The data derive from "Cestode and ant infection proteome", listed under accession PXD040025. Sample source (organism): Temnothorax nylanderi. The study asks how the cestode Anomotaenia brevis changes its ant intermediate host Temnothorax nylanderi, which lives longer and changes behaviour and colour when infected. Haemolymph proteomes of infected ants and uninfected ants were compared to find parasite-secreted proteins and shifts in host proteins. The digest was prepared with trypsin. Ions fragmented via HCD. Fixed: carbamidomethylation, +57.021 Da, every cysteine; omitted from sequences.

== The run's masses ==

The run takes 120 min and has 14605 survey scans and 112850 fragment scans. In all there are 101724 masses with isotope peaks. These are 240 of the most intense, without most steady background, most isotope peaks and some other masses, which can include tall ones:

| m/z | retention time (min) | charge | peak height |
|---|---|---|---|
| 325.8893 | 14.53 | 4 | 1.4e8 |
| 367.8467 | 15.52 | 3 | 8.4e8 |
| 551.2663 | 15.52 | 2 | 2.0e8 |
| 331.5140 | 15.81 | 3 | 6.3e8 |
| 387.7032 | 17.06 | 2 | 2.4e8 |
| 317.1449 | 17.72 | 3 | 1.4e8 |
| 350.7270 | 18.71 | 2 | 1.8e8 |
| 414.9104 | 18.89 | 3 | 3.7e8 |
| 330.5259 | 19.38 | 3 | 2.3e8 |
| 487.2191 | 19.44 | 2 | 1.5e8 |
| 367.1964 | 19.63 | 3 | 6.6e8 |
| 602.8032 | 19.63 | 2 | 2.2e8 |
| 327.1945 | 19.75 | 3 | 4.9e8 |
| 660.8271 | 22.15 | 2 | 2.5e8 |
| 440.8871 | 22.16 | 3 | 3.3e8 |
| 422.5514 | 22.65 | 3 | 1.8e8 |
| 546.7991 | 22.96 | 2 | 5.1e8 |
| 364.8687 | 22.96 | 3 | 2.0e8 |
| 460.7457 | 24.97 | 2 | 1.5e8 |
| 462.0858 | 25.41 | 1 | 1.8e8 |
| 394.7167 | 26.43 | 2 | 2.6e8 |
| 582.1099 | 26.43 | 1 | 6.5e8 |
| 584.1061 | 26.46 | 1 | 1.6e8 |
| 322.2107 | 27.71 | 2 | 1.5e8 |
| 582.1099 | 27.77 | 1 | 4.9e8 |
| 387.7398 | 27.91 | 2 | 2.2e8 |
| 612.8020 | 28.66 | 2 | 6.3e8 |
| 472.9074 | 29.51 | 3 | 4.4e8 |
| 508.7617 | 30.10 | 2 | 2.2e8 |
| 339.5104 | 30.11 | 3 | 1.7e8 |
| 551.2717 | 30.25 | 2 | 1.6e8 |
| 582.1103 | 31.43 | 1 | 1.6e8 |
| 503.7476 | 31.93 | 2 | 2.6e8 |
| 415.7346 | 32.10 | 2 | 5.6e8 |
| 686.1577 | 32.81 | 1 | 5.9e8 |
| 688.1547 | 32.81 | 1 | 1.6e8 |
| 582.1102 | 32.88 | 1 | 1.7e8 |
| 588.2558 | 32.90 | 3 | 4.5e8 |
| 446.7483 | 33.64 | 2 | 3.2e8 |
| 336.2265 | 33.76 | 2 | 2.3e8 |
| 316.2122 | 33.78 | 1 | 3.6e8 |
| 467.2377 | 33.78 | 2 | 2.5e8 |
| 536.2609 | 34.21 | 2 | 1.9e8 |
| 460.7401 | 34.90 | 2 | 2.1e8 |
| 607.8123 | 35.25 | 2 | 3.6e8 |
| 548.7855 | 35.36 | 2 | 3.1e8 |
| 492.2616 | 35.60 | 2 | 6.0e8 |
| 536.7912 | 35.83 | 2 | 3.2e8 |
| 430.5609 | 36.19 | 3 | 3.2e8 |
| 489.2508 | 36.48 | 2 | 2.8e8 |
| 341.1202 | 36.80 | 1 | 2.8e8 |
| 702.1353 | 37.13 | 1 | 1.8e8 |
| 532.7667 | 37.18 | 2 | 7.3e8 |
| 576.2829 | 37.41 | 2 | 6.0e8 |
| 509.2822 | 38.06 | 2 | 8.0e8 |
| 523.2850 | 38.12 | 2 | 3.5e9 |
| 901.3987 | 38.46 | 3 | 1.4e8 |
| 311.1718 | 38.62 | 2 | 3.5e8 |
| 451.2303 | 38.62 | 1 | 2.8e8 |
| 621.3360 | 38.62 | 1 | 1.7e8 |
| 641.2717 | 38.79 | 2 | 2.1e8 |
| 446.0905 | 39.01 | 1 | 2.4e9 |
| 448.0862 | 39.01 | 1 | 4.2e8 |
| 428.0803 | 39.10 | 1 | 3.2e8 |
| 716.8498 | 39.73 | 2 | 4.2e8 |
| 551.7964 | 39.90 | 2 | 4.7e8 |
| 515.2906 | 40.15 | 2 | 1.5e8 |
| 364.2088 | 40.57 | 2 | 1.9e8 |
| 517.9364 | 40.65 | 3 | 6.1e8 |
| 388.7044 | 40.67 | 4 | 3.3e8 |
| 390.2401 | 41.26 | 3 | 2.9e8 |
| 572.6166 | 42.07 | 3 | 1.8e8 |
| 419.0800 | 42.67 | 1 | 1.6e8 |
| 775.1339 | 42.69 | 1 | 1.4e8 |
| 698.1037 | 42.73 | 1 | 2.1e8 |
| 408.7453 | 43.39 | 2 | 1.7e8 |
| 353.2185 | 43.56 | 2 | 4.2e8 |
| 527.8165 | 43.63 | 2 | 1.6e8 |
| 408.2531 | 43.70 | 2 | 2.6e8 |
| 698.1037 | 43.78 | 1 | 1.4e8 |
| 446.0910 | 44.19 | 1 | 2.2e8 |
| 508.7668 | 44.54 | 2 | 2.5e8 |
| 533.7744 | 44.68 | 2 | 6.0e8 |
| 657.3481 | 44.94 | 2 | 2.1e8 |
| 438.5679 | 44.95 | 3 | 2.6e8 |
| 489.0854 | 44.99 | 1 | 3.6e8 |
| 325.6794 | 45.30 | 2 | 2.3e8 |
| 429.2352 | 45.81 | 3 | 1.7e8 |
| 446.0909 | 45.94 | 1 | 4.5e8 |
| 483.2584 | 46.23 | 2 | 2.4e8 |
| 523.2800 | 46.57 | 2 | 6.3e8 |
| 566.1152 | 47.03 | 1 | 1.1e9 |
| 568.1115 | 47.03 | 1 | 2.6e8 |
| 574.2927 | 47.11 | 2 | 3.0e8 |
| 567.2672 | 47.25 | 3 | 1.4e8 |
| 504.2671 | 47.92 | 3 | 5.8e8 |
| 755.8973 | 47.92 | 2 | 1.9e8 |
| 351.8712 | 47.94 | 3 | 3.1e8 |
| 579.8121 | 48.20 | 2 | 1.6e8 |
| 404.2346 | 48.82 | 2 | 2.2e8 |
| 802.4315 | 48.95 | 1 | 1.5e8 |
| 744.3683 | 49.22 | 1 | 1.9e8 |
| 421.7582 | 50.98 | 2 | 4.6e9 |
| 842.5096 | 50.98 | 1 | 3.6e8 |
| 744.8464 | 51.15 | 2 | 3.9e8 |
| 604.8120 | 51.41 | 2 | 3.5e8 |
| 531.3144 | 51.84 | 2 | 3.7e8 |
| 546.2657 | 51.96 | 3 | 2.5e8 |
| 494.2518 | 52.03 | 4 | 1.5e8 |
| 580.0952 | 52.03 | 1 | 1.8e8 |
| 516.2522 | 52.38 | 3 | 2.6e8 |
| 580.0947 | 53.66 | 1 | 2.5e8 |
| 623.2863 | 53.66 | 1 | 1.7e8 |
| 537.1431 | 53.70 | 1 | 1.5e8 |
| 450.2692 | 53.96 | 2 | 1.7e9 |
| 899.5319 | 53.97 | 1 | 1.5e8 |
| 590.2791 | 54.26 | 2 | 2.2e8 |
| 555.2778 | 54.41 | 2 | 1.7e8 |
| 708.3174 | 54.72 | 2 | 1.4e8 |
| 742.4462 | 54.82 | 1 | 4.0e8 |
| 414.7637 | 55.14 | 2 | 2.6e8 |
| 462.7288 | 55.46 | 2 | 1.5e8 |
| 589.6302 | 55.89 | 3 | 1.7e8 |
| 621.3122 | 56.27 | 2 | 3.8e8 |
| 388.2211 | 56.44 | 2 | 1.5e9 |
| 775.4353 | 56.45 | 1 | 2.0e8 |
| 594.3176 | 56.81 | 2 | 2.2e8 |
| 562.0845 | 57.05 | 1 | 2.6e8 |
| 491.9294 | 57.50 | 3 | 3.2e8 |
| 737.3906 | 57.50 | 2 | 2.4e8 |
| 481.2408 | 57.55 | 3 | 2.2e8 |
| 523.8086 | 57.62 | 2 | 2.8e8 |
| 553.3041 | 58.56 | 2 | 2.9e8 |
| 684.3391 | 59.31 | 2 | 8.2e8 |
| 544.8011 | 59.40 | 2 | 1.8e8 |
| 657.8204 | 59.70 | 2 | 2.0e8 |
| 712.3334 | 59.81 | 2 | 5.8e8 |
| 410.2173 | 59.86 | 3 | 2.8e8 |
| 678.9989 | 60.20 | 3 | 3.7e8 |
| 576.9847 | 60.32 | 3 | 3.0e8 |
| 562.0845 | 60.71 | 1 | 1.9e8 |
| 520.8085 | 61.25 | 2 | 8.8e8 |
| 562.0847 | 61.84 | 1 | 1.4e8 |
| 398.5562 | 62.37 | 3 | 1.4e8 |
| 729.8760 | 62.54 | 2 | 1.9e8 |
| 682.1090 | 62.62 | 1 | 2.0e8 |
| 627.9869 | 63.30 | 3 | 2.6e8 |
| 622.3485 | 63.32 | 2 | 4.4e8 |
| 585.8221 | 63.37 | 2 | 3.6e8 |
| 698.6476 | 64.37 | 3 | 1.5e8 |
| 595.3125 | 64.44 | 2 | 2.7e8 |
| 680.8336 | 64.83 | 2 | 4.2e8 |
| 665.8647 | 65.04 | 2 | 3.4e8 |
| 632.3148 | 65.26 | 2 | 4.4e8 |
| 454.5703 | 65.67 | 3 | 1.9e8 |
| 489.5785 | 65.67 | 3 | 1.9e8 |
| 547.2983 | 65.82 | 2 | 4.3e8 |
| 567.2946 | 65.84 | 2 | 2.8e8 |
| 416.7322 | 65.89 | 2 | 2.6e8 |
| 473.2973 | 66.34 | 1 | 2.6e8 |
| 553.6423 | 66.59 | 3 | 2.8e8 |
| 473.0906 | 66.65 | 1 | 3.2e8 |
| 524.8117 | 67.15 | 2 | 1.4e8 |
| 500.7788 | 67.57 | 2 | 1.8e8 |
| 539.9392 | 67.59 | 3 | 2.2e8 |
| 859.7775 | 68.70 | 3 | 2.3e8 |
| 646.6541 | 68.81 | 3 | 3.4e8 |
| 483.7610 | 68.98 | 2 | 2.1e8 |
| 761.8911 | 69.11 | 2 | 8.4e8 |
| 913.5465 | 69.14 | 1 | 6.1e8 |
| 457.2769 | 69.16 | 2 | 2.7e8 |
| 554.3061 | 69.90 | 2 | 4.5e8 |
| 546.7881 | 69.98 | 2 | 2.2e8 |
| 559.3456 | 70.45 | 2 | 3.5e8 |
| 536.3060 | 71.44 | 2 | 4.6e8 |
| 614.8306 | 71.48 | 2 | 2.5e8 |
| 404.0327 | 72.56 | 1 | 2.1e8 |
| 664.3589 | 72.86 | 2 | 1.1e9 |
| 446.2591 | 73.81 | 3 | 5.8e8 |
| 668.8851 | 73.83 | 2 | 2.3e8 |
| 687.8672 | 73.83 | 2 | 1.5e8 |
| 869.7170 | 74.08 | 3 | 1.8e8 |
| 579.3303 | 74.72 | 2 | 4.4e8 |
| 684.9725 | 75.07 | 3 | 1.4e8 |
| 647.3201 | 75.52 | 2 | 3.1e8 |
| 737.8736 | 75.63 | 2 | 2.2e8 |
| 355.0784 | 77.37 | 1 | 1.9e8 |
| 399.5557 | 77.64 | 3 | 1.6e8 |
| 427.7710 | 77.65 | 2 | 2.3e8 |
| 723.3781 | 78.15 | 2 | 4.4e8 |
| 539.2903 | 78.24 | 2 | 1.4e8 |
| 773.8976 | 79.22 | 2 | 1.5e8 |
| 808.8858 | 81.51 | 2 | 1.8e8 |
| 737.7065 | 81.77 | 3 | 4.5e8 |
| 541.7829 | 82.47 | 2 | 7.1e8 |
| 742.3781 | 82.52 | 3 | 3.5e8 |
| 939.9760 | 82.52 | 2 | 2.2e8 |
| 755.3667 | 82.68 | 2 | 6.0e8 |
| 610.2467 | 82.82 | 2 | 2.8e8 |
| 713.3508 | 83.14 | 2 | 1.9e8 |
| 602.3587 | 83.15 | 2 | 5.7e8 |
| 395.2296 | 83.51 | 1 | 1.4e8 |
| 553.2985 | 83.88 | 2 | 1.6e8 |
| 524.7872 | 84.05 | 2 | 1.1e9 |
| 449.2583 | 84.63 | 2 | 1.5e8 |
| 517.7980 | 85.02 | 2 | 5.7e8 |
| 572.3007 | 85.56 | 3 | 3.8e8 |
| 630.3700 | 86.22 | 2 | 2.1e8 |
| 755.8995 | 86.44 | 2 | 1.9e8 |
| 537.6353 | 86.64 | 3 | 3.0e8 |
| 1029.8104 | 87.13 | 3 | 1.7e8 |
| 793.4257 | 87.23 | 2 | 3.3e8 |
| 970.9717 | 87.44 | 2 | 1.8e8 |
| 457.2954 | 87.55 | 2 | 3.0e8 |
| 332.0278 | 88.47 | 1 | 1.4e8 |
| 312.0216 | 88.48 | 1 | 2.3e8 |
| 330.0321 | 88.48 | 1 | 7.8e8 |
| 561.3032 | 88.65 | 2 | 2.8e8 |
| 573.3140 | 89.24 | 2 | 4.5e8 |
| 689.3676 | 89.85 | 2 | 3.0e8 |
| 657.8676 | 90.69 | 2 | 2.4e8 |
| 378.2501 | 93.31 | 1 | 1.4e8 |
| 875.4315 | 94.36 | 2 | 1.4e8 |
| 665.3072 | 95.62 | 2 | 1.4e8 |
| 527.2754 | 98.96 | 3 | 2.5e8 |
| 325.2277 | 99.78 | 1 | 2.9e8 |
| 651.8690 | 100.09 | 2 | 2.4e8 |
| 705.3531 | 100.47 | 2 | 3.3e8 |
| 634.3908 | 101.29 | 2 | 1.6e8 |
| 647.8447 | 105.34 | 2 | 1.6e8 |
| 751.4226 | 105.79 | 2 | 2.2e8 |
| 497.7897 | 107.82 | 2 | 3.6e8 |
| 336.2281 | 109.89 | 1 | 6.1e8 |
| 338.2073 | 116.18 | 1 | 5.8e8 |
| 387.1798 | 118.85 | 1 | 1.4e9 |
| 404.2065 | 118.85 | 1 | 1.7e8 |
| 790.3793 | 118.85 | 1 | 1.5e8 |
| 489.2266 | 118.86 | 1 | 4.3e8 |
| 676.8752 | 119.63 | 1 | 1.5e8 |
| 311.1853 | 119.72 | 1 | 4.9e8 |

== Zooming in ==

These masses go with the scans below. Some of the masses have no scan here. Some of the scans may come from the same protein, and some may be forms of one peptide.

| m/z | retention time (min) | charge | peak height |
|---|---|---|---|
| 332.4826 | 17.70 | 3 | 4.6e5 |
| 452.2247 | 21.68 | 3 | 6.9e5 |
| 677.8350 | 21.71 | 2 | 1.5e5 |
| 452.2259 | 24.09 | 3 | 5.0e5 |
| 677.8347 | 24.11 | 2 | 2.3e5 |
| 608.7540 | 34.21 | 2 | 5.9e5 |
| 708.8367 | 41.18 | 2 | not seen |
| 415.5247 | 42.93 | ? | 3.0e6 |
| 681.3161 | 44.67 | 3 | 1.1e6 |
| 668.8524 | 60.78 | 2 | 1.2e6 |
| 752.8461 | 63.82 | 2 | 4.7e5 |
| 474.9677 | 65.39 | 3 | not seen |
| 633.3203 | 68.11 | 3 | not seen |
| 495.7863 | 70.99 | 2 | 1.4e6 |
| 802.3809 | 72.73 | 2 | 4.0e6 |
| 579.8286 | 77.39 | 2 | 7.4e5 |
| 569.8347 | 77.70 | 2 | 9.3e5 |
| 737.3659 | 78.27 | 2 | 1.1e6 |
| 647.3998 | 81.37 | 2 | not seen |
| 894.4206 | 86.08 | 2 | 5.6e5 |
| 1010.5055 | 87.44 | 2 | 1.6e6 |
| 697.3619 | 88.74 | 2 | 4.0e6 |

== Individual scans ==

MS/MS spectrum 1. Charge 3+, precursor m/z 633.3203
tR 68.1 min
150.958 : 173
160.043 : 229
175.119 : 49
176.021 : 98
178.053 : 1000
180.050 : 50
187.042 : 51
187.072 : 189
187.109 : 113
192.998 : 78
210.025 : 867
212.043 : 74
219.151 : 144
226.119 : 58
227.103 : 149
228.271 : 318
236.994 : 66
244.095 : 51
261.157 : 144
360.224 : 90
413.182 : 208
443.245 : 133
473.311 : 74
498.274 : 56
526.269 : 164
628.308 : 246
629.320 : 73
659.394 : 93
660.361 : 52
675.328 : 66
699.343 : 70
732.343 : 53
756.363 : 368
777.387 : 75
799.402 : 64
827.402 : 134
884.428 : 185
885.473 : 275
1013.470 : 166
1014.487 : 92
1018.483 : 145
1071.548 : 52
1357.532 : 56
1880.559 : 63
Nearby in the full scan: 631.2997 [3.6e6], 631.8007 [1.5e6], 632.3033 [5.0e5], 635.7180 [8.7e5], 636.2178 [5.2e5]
Best candidate: RGEGIDAGAGEPEWIVNK - 0.99
Assigned peaks: {"261.16": "y2", "360.22": "y3", "473.31": "y4", "659.39": "y5", "885.47": "y7", "443.25": "y7++", "1071.55": "y9", "628.31": "b6", "699.34": "b7", "756.36": "b8", "827.40": "b9", "884.43": "b10", "1013.47": "b11", "799.40": "a9", "244.10": "int(GEG)", "413.18": "int(PEW)", "526.27": "int(PEWI)"}

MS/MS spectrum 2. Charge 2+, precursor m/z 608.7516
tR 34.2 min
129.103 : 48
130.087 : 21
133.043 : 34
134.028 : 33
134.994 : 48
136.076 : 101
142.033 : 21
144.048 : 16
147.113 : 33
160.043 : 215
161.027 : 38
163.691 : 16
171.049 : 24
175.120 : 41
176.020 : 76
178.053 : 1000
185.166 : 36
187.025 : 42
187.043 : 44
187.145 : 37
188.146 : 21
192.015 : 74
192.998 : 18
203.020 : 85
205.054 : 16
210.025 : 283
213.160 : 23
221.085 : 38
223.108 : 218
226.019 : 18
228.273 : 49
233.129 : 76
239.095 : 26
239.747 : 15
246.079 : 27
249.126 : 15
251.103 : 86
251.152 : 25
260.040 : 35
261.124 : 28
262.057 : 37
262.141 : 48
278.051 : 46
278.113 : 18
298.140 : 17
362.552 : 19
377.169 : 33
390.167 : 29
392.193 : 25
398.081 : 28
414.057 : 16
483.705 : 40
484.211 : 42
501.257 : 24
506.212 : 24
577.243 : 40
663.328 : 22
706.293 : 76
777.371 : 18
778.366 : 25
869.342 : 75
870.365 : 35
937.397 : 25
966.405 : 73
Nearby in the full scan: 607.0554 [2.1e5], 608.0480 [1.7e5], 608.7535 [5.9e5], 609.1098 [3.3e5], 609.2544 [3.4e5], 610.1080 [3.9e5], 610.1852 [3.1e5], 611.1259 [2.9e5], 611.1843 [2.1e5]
Best candidate: SYPYEAEN(+0.98)DK - 0.90
Assigned peaks: {"147.11": "y1", "262.14": "y2", "377.17": "y3", "506.21": "y4", "577.24": "y5", "706.29": "y6", "869.34": "y7", "966.41": "y8", "483.71": "y8++", "251.10": "b2", "129.10": "y1-H2O", "130.09": "y1-NH3", "223.11": "a2", "390.17": "int(PYE)", "136.08": "immonium Y", "484.21": "y8++ isotope"}

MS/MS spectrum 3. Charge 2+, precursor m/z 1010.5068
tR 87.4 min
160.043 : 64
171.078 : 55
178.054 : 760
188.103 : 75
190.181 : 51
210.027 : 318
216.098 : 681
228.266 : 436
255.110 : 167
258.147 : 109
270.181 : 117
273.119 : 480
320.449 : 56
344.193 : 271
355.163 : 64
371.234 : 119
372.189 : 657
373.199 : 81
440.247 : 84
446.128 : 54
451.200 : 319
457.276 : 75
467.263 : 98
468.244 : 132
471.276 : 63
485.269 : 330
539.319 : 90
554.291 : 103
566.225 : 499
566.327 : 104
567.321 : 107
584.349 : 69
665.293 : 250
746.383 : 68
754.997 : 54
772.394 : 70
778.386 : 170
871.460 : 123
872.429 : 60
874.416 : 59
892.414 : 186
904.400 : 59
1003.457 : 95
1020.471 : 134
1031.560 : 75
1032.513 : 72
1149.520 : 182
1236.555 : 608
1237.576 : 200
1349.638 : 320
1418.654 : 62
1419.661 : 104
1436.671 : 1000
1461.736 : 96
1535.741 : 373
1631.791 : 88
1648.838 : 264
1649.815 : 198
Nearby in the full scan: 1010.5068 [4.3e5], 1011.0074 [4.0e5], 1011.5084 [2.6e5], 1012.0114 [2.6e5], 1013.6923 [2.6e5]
Best candidate: NTGVLVSLSEQNLVDCSGK - 0.99
Assigned peaks: {"451.20": "y4", "566.23": "y5", "665.29": "y6", "778.39": "y7", "892.41": "y8", "1020.47": "y9", "1149.52": "y10", "1236.56": "y11", "1349.64": "y12", "1436.67": "y13", "1535.74": "y14", "1648.84": "y15", "216.10": "b2", "273.12": "b3", "372.19": "b4", "485.27": "b5", "584.35": "b6", "874.42": "y8-H2O", "1003.46": "y9-NH3", "1418.65": "y13-H2O", "1419.66": "y13-NH3", "1631.79": "y15-NH3", "255.11": "b3-H2O", "355.16": "b4-NH3", "467.26": "b5-H2O", "468.24": "b5-NH3", "566.33": "b6-H2O", "567.32": "b6-NH3", "188.10": "a2", "344.19": "a4", "457.28": "a5", "258.15": "int(TGV)", "270.18": "int(GVL)"}

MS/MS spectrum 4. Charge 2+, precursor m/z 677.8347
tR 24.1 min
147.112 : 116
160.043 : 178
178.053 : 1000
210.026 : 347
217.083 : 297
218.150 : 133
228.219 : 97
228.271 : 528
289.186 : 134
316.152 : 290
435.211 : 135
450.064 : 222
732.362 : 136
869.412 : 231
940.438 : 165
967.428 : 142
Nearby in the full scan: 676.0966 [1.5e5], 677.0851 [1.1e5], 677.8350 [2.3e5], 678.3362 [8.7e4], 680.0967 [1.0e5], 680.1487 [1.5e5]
Best candidate: SEVVAHDNDVAAK - 0.99
Assigned peaks: {"147.11": "y1", "218.15": "y2", "289.19": "y3", "732.36": "y7", "869.41": "y8", "435.21": "y8++", "940.44": "y9", "217.08": "b2", "316.15": "b3", "967.43": "b9"}

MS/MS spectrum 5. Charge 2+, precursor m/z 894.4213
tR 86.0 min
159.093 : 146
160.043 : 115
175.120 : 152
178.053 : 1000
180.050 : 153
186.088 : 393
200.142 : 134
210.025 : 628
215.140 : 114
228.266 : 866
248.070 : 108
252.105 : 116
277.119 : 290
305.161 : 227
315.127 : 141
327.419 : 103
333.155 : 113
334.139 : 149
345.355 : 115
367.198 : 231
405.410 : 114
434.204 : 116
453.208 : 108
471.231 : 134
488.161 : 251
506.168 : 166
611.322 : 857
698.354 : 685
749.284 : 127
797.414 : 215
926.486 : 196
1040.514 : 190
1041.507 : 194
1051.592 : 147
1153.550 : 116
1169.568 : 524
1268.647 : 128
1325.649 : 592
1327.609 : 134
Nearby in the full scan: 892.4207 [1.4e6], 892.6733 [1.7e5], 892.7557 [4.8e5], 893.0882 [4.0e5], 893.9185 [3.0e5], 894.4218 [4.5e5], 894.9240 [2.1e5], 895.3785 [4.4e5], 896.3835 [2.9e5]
Best candidate: GGAFEGVEDQVSPFGYK selected as M+1 - 0.99
Assigned peaks: {"367.20": "y3", "611.32": "y5", "698.35": "y6", "797.41": "y7", "1040.51": "y9", "1169.57": "y10", "1325.65": "y12", "186.09": "b3", "333.16": "b4", "305.16": "a4", "334.14": "int(FEG)"}

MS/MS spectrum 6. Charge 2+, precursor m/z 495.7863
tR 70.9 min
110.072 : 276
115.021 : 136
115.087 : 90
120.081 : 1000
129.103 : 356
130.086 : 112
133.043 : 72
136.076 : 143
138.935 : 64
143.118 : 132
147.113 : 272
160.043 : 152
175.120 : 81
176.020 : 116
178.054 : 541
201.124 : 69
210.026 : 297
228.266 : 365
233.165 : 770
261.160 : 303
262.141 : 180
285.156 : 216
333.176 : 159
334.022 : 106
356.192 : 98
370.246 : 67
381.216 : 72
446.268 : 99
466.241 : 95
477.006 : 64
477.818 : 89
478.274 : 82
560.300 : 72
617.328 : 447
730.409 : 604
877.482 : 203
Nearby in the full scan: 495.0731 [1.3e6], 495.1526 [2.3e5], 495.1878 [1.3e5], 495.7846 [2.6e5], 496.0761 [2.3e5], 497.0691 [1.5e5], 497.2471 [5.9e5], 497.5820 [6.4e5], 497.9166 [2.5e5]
Best candidate: IFIGNLADK - 0.99
Assigned peaks: {"147.11": "y1", "262.14": "y2", "333.18": "y3", "446.27": "y4", "560.30": "y5", "617.33": "y6", "730.41": "y7", "877.48": "y8", "261.16": "b2", "129.10": "y1-H2O", "130.09": "y1-NH3", "233.17": "a2", "285.16": "int(IGN)", "356.19": "int(GNLA)", "120.08": "immonium F"}

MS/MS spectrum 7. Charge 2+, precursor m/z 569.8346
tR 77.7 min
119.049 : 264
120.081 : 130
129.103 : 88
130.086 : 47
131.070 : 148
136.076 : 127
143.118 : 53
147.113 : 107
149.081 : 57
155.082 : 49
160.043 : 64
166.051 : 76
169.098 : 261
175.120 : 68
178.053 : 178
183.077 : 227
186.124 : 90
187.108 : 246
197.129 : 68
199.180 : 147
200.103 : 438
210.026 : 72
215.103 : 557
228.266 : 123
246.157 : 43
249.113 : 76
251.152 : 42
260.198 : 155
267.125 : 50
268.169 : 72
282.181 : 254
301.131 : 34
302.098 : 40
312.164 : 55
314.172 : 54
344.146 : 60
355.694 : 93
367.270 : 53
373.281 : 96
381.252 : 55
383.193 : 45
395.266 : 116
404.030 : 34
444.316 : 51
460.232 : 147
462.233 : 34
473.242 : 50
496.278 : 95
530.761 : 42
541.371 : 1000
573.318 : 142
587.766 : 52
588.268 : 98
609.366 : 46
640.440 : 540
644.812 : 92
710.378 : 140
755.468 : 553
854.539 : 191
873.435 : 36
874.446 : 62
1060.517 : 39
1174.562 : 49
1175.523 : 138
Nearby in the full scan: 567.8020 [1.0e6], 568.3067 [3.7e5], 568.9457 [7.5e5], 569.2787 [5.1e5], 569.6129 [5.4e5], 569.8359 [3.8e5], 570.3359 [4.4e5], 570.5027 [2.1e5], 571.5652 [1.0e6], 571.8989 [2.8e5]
Best candidate: unidentified

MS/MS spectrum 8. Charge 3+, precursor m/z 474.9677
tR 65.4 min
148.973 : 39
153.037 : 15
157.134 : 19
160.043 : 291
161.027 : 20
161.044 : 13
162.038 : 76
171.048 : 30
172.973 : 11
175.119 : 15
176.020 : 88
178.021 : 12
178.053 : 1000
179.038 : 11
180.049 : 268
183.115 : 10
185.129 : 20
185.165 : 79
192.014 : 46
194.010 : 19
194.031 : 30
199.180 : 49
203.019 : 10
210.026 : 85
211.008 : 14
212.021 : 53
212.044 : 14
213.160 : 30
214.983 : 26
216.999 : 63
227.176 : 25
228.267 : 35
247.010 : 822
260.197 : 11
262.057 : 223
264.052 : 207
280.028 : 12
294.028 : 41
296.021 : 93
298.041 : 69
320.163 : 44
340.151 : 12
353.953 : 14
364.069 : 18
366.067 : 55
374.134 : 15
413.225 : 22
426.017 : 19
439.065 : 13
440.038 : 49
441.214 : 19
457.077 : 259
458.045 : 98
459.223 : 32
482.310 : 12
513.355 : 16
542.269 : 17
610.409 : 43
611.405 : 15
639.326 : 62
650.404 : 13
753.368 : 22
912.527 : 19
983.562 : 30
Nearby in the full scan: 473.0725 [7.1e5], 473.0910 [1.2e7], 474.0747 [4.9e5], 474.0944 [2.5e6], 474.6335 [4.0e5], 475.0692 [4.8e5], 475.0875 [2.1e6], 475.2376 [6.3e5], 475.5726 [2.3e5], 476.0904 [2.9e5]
Best candidate: LVIIASNTPPLRK selected as M+1 - 0.55 / other - 0.45
Assigned peaks: {"513.36": "y4", "610.41": "y5", "912.53": "y8", "983.56": "y9", "213.16": "b2", "185.17": "a2"}

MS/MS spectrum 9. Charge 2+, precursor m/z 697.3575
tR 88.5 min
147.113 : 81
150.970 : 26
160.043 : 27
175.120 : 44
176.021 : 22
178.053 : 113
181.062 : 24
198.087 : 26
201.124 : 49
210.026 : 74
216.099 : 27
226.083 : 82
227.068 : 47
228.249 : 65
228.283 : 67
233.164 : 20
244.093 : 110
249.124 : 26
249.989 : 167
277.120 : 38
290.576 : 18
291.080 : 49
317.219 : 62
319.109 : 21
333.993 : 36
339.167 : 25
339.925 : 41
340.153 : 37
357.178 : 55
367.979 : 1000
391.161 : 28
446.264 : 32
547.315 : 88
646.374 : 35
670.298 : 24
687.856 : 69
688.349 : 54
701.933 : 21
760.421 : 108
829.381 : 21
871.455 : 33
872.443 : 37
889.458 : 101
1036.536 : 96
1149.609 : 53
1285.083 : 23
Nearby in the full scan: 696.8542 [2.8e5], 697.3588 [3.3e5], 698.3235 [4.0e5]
Best candidate: QDLFENVTEGLK selected as M+1 - 0.99
Assigned peaks: {"147.11": "y1", "317.22": "y3", "446.26": "y4", "547.32": "y5", "646.37": "y6", "760.42": "y7", "889.46": "y8", "1036.54": "y9", "1149.61": "y10", "244.09": "b2", "357.18": "b3", "871.46": "y8-H2O", "872.44": "y8-NH3", "226.08": "b2-H2O", "227.07": "b2-NH3", "339.17": "b3-H2O", "340.15": "b3-NH3", "829.38": "b7-NH3", "216.10": "a2", "687.86": "prec-H2O++", "688.35": "prec-NH3++", "391.16": "int(FEN)"}

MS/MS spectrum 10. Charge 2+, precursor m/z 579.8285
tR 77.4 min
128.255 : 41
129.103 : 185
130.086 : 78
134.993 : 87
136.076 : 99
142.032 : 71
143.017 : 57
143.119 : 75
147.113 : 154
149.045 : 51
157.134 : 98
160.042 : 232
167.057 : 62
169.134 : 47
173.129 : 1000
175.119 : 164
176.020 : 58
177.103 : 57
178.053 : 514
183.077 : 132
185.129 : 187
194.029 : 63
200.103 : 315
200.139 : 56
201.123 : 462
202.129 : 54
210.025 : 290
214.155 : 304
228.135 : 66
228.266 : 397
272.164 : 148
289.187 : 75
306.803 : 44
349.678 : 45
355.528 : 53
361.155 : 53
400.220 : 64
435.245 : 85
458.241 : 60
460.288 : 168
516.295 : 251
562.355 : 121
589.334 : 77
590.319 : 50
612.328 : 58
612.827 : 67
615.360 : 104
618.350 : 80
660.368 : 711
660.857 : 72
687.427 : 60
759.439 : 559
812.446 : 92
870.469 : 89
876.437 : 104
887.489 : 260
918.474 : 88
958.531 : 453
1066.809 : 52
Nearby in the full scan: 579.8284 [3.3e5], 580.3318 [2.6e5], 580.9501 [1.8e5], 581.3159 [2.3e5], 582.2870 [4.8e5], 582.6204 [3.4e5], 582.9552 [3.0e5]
Best candidate: SIAQVAETLAR - 0.99
Assigned peaks: {"175.12": "y1", "460.29": "y4", "589.33": "y5", "660.37": "y6", "759.44": "y7", "887.49": "y8", "958.53": "y9", "201.12": "b2", "272.16": "b3", "400.22": "b4", "870.47": "y8-NH3", "435.25": "y8-H2O++", "173.13": "a2", "157.13": "int(IA-CO)", "185.13": "int(IA)", "200.10": "int(AQ)", "200.14": "int(QV-CO)", "228.14": "int(QV)"}

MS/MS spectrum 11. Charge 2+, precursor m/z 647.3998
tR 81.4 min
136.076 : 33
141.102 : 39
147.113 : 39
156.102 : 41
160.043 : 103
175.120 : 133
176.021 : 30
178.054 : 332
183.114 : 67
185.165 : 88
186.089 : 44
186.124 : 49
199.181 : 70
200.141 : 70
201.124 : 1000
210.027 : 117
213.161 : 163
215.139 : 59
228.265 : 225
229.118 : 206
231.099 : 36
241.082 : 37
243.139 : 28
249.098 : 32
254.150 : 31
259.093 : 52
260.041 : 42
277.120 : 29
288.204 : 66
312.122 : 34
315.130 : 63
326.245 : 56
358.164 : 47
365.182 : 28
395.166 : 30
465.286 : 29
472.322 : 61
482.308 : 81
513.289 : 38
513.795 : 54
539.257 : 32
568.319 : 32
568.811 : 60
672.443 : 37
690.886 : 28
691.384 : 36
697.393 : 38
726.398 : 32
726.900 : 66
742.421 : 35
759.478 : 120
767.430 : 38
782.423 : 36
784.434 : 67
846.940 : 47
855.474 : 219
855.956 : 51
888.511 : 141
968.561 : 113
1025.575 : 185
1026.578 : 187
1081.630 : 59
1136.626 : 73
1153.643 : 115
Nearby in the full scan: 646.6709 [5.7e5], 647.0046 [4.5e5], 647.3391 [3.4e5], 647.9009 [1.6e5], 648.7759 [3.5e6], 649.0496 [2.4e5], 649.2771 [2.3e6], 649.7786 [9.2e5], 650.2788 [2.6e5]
Best candidate: LVIIASNTPPLR - 0.99
Assigned peaks: {"175.12": "y1", "288.20": "y2", "482.31": "y4", "697.39": "y6", "784.43": "y7", "855.47": "y8", "968.56": "y9", "1081.63": "y10", "213.16": "b2", "326.25": "b3", "465.29": "y4-NH3", "185.17": "a2"}

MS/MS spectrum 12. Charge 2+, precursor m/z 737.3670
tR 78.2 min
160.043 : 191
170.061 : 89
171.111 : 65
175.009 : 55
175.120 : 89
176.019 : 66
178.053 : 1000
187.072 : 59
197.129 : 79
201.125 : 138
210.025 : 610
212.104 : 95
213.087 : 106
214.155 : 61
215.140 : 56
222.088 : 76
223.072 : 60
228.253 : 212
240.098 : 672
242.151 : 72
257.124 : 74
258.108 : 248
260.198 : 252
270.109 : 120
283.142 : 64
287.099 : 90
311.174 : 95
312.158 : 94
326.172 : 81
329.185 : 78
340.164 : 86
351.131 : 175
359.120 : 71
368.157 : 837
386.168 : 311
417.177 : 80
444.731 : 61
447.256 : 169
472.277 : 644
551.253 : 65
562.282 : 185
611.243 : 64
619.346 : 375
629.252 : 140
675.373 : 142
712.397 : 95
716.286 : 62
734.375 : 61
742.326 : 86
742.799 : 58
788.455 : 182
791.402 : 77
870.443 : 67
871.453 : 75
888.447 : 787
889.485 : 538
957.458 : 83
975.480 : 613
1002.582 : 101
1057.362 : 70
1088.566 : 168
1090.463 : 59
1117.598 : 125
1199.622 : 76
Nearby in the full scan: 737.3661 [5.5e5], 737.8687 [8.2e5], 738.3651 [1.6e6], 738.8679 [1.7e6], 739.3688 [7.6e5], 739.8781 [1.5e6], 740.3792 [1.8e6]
Best candidate: EQQISPGDFPDLK - 0.99
Assigned peaks: {"260.20": "y2", "472.28": "y4", "619.35": "y5", "734.38": "y6", "791.40": "y7", "888.45": "y8", "444.73": "y8++", "975.48": "y9", "1088.57": "y10", "258.11": "b2", "386.17": "b3", "870.44": "y8-H2O", "240.10": "b2-H2O", "368.16": "b3-H2O", "201.13": "int(IS)", "213.09": "int(PD)", "214.16": "int(QI-CO)", "242.15": "int(QI)", "257.12": "int(QQ)", "270.11": "int(PGD)", "311.17": "int(QIS-H2O)", "326.17": "int(PDL)", "329.19": "int(QIS)", "417.18": "int(PGDF)"}

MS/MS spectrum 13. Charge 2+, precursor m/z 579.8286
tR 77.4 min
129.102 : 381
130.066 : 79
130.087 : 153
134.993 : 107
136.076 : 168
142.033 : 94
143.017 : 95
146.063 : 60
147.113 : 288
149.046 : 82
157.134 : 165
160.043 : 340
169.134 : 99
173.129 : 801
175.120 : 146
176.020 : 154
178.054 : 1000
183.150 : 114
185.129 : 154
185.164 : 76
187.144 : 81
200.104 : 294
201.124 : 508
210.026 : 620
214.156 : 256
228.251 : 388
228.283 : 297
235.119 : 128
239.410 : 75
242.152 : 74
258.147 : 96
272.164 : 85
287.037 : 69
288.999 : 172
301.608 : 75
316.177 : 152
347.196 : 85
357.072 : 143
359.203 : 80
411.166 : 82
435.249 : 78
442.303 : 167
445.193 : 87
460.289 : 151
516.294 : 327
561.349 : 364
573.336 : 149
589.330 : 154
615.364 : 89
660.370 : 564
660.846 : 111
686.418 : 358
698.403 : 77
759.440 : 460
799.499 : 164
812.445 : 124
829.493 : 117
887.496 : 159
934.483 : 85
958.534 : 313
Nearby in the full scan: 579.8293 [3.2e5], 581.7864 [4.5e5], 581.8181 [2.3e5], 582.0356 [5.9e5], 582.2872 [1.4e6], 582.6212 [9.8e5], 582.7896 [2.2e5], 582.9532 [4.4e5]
The same precursor as scan 10 and at about the same time. Shared peaks include scan 10's b3, y1, y4, y5, y6, y7, y8 and y9.
Best candidate: SIAQVAETLAR - 0.99
Assigned peaks: {"175.12": "y1", "460.29": "y4", "589.33": "y5", "660.37": "y6", "759.44": "y7", "887.50": "y8", "958.53": "y9", "201.12": "b2", "272.16": "b3", "435.25": "y8-H2O++", "173.13": "a2"}

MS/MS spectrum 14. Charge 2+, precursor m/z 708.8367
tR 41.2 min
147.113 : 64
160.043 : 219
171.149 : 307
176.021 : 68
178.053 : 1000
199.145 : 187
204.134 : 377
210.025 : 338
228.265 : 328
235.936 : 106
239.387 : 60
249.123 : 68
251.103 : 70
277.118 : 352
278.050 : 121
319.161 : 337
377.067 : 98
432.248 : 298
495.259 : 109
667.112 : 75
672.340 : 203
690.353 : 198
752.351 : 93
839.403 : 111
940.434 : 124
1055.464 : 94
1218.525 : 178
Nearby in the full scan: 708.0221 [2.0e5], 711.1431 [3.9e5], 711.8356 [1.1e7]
Best candidate: VVYDTSAADGQYK - 0.99
Assigned peaks: {"147.11": "y1", "495.26": "y4", "752.35": "y7", "839.40": "y8", "940.43": "y9", "1055.46": "y10", "1218.53": "y11", "199.15": "b2", "171.15": "a2"}

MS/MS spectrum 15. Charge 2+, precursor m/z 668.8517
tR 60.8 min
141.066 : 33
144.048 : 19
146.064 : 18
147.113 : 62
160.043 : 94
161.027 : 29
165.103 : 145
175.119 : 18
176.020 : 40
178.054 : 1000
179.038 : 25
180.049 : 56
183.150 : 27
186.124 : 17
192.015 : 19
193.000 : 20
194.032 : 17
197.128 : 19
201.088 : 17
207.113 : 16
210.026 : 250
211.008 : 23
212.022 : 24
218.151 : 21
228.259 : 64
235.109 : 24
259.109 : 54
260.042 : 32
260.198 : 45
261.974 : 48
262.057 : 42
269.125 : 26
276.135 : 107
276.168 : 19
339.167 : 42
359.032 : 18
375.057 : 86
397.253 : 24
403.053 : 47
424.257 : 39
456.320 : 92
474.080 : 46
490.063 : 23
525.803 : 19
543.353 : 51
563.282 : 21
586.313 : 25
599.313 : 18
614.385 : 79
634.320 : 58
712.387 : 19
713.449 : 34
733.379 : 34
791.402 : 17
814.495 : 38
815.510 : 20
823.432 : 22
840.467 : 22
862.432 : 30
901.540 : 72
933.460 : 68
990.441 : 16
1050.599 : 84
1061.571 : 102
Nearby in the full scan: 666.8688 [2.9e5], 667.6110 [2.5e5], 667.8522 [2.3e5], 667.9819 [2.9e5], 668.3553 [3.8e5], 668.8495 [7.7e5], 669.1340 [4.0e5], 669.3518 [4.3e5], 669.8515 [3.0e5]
Best candidate: FQCSTVASPVLK - 0.99
Assigned peaks: {"147.11": "y1", "260.20": "y2", "456.32": "y4", "543.35": "y5", "614.39": "y6", "901.54": "y9", "1061.57": "y10", "276.14": "b2", "586.31": "y11-H2O++", "259.11": "b2-NH3"}

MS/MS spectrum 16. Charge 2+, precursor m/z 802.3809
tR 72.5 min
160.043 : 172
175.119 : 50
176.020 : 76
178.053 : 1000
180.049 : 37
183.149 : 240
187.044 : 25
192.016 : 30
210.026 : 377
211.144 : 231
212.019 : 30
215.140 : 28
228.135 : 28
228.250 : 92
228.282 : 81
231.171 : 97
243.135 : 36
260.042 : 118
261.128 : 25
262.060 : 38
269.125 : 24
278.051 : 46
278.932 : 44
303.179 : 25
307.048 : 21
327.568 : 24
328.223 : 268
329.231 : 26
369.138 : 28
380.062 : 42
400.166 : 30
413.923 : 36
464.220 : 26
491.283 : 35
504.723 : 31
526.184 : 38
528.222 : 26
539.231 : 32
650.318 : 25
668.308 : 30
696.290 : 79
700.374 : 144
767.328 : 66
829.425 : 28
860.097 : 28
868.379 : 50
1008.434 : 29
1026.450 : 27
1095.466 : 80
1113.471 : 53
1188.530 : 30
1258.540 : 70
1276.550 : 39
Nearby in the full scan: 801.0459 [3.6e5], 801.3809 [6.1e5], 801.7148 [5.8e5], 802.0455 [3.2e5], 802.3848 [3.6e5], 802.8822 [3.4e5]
Best candidate: NNHCGIATSASYPLV - 0.99
Assigned peaks: {"231.17": "y2", "328.22": "y3", "491.28": "y4", "526.18": "b4", "696.29": "b6", "767.33": "b7", "868.38": "b8", "1026.45": "b10", "1113.47": "b11", "1276.55": "b12", "1008.43": "b10-H2O", "504.72": "b10-H2O++", "1095.47": "b11-H2O", "1258.54": "b12-H2O"}

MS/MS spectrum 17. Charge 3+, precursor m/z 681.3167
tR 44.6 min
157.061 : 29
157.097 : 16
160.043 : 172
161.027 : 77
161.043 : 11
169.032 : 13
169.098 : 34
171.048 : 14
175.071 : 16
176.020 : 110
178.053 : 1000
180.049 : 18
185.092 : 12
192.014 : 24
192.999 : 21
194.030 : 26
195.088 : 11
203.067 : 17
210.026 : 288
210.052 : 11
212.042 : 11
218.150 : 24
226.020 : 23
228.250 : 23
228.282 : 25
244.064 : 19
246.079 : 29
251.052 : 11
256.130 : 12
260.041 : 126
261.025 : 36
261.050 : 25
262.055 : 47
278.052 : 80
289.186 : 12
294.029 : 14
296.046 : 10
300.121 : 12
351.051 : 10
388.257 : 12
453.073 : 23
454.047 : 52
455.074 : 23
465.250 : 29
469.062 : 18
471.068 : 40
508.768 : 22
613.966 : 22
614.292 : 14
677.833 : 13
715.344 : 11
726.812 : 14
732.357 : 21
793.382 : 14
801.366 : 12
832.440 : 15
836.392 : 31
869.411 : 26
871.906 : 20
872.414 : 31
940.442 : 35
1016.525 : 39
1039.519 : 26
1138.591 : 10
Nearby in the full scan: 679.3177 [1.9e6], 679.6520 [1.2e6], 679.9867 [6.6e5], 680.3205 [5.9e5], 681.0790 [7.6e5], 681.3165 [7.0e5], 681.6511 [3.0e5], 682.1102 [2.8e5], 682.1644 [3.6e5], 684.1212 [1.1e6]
Relative to scan 4, this peptide measures about 687.27 Da heavier. Recurring here: that scan's y2, y3, y7, y8 and y9.
Best candidate: SDPASTESEVVAHDNDVAAK - 0.90
Assigned peaks: {"218.15": "y2", "289.19": "y3", "388.26": "y4", "732.36": "y7", "869.41": "y8", "940.44": "y9", "1039.52": "y10", "1138.59": "y11", "677.83": "y13++", "836.39": "y16++", "871.91": "y17++", "613.97": "y18+++", "203.07": "b2", "300.12": "b3", "175.07": "a2", "872.41": "y17++ isotope"}

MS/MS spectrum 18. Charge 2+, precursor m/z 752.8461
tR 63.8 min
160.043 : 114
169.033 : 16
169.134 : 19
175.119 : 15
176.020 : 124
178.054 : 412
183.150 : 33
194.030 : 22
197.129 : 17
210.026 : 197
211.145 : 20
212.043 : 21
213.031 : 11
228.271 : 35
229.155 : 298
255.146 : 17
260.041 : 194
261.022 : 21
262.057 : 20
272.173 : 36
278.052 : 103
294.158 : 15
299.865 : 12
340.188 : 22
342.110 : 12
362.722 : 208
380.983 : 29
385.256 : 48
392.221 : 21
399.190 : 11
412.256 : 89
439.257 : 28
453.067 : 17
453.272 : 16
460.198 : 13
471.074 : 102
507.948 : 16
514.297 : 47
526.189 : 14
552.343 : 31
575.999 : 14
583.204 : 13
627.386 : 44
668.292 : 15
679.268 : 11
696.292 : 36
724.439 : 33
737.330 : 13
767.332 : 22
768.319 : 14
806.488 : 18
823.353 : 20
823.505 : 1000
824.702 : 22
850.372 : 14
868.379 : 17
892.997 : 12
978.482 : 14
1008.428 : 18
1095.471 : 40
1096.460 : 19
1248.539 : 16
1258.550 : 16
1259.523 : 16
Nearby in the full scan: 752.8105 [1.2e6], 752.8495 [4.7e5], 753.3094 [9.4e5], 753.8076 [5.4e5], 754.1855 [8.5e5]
Relative to scan 16, this peptide measures about 99.07 Da lighter. Shared peaks include scan 16's b4, b6, b7 and b8. Shifted by that mass: that scan's y3 to 229.16 (y2 here), y4 to 392.22 (y3 here).
Best candidate: NNHCGIATSASYPL - 0.90
Assigned peaks: {"229.16": "y2", "392.22": "y3", "526.19": "b4", "583.20": "b5", "696.29": "b6", "767.33": "b7", "868.38": "b8", "211.15": "y2-H2O", "679.27": "b6-NH3", "850.37": "b8-H2O", "1008.43": "b10-H2O", "1095.47": "b11-H2O", "1096.46": "b11-NH3", "1258.55": "b12-H2O", "1259.52": "b12-NH3"}

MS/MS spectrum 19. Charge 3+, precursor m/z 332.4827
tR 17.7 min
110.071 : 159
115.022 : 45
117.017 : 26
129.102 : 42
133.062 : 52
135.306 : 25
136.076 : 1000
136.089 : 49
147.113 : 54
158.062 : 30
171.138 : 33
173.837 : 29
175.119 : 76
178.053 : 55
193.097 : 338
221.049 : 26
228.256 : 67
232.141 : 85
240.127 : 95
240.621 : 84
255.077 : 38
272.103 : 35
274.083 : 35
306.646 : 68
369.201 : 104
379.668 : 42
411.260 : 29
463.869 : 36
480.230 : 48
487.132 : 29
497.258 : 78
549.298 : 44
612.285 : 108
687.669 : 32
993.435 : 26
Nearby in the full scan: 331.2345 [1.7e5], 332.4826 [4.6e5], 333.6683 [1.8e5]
Best candidate: GYYDQHGR - 0.99
Assigned peaks: {"175.12": "y1", "232.14": "y2", "369.20": "y3", "497.26": "y4", "612.29": "y5", "306.65": "y5++", "480.23": "y4-NH3", "240.62": "y4-NH3++", "379.67": "y6-NH3++", "193.10": "a2", "110.07": "immonium H", "136.08": "immonium Y"}

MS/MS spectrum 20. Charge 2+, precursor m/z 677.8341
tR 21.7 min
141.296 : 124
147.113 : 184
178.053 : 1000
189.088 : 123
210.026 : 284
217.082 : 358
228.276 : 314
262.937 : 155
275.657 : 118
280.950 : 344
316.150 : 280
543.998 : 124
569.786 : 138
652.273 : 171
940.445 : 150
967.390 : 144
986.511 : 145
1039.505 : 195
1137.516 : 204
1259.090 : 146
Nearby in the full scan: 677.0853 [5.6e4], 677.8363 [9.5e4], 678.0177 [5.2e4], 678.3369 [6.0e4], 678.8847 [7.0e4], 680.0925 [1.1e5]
The same precursor as scan 4, but 2 min earlier. The peaks in common include that scan's b2, b3, y1 and y9.
Best candidate: SEVVAHDNDVAAK - 0.90
Assigned peaks: {"147.11": "y1", "940.45": "y9", "1039.51": "y10", "217.08": "b2", "316.15": "b3", "1137.52": "b11", "189.09": "a2"}

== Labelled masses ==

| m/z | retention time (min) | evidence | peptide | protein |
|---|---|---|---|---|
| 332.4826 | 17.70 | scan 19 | GYYDQHGR | GDP-L-fucose synthase (A0A4S2L2K6) |
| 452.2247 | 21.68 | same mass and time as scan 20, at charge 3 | SEVVAHDNDVAAK | Uncharacterized protein LOC112452407 (A0A6J1PG24) |
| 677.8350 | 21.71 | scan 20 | SEVVAHDNDVAAK | Uncharacterized protein LOC112452407 (A0A6J1PG24) |
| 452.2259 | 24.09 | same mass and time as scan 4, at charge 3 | SEVVAHDNDVAAK | Uncharacterized protein LOC112452407 (A0A6J1PG24) |
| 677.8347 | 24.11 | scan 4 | SEVVAHDNDVAAK | Uncharacterized protein LOC112452407 (A0A6J1PG24) |
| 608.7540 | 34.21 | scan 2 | SYPYEAEN(+0.98)DK | GDP-L-fucose synthase (A0A4S2L2K6) |
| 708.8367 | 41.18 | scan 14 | VVYDTSAADGQYK | GDP-L-fucose synthase (A0A4S2L2K6) |
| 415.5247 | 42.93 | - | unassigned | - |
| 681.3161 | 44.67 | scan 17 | SDPASTESEVVAHDNDVAAK | Uncharacterized protein LOC112452407 (A0A6J1PG24) |
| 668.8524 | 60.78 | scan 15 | FQCSTVASPVLK | EH domain-containing protein 3 (A0A6J1RKN3) |
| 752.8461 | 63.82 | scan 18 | NNHCGIATSASYPL | GDP-L-fucose synthase (A0A4S2L2K6) |
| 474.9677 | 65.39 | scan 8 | LVIIASNTPPLRK selected as M+1 (uncertain) | Large ribosomal subunit protein eL30 (A0A6J1QW15), if the peptide is right |
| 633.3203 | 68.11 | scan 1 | RGEGIDAGAGEPEWIVNK | EH domain-containing protein 3 (A0A6J1RKN3) |
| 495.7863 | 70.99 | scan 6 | IFIGNLADK | RNA-binding protein lark isoform X1 (A0A6J1QUY4) |
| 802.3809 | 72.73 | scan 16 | NNHCGIATSASYPLV | a variant or close relative of GDP-L-fucose synthase (A0A4S2L2K6) |
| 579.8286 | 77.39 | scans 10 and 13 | SIAQVAETLAR | GDP-L-fucose synthase (A0A4S2L2K6) |
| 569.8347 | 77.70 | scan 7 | unassigned | - |
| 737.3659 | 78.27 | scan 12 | EQQISPGDFPDLK | EH domain-containing protein 3 (A0A6J1RKN3) |
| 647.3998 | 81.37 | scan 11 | LVIIASNTPPLR | Large ribosomal subunit protein eL30 (A0A6J1QW15) |
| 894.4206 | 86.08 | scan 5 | GGAFEGVEDQVSPFGYK selected as M+1 | EH domain-containing protein 3 (A0A6J1RKN3) |
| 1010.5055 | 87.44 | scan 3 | NTGVLVSLSEQNLVDCSGK | GDP-L-fucose synthase (A0A4S2L2K6) |
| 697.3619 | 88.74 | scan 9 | QDLFENVTEGLK selected as M+1 | EH domain-containing protein 3 (A0A6J1RKN3) |

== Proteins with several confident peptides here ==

- Scans 1, 5, 9, 12 and 15: 5 peptides of EH domain-containing protein 3 (LOC112468395, A0A6J1RKN3, Temnothorax curvispinosus). These scans cover residues 13-24, 134-145, 343-355 and 410-444 of its 534 residues.
- Scans 2, 3, 10, 13, 14, 16, 18 and 19: 7 peptides of GDP-L-fucose synthase (DBV15_02806, A0A4S2L2K6, Temnothorax longispinosus) or of its close relatives.
- Scans 4, 17 and 20: 2 peptides of Uncharacterized protein LOC112452407 (LOC112452407, A0A6J1PG24, Temnothorax curvispinosus). These scans cover residues 164-183 of its 333 residues.